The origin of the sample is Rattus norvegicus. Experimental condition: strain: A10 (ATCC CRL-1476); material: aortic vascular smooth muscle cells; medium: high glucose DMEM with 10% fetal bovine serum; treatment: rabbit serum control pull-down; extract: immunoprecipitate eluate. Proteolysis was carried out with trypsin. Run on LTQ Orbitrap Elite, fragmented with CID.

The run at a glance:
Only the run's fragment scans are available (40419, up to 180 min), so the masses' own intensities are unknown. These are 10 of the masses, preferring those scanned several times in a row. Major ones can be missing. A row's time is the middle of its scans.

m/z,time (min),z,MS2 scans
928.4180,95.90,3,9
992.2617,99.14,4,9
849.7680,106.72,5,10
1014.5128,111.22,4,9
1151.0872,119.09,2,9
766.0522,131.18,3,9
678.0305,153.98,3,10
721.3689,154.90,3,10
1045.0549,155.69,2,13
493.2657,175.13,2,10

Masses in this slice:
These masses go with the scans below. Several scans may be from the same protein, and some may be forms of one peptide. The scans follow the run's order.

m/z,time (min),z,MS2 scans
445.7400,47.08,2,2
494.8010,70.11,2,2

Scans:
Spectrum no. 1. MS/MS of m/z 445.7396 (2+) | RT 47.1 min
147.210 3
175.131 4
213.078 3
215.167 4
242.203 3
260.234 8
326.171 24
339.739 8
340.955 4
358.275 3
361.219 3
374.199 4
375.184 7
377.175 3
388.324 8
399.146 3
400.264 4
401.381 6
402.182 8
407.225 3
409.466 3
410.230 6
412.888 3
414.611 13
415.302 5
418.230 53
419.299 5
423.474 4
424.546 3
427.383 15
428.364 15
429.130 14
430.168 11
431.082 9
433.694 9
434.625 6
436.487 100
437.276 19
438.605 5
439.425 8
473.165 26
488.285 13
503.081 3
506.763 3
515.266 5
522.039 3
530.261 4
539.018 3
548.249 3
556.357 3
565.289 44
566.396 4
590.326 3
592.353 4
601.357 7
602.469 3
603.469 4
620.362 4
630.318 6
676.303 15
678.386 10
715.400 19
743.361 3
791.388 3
Peptide: DPLFGSVR, probability 98%
Annotated peaks:
b2 213.078
b3 326.171
y3 361.219
y4 418.230
b5 530.261
y5 565.289
y6 678.386

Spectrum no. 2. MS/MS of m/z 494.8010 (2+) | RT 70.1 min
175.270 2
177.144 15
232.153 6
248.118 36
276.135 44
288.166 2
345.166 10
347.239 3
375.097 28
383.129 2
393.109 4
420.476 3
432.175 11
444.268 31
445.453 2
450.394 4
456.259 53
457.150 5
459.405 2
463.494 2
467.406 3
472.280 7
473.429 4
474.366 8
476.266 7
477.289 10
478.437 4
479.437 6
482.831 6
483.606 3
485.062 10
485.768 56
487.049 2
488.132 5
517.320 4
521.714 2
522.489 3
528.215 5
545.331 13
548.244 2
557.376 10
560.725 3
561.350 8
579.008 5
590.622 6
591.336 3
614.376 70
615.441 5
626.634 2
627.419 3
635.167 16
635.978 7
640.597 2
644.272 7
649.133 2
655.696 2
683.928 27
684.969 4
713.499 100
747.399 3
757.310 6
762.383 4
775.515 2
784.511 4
Peptide: FQLKPLSR, probability 90%
Annotated peaks:
b2 276.135
y4 472.280
b4 517.320
b5 614.376

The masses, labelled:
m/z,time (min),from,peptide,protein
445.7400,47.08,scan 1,DPLFGSVR,Nol6
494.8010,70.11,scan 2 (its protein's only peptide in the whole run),FQLKPLSR,Cmtr2 (rests on one peptide)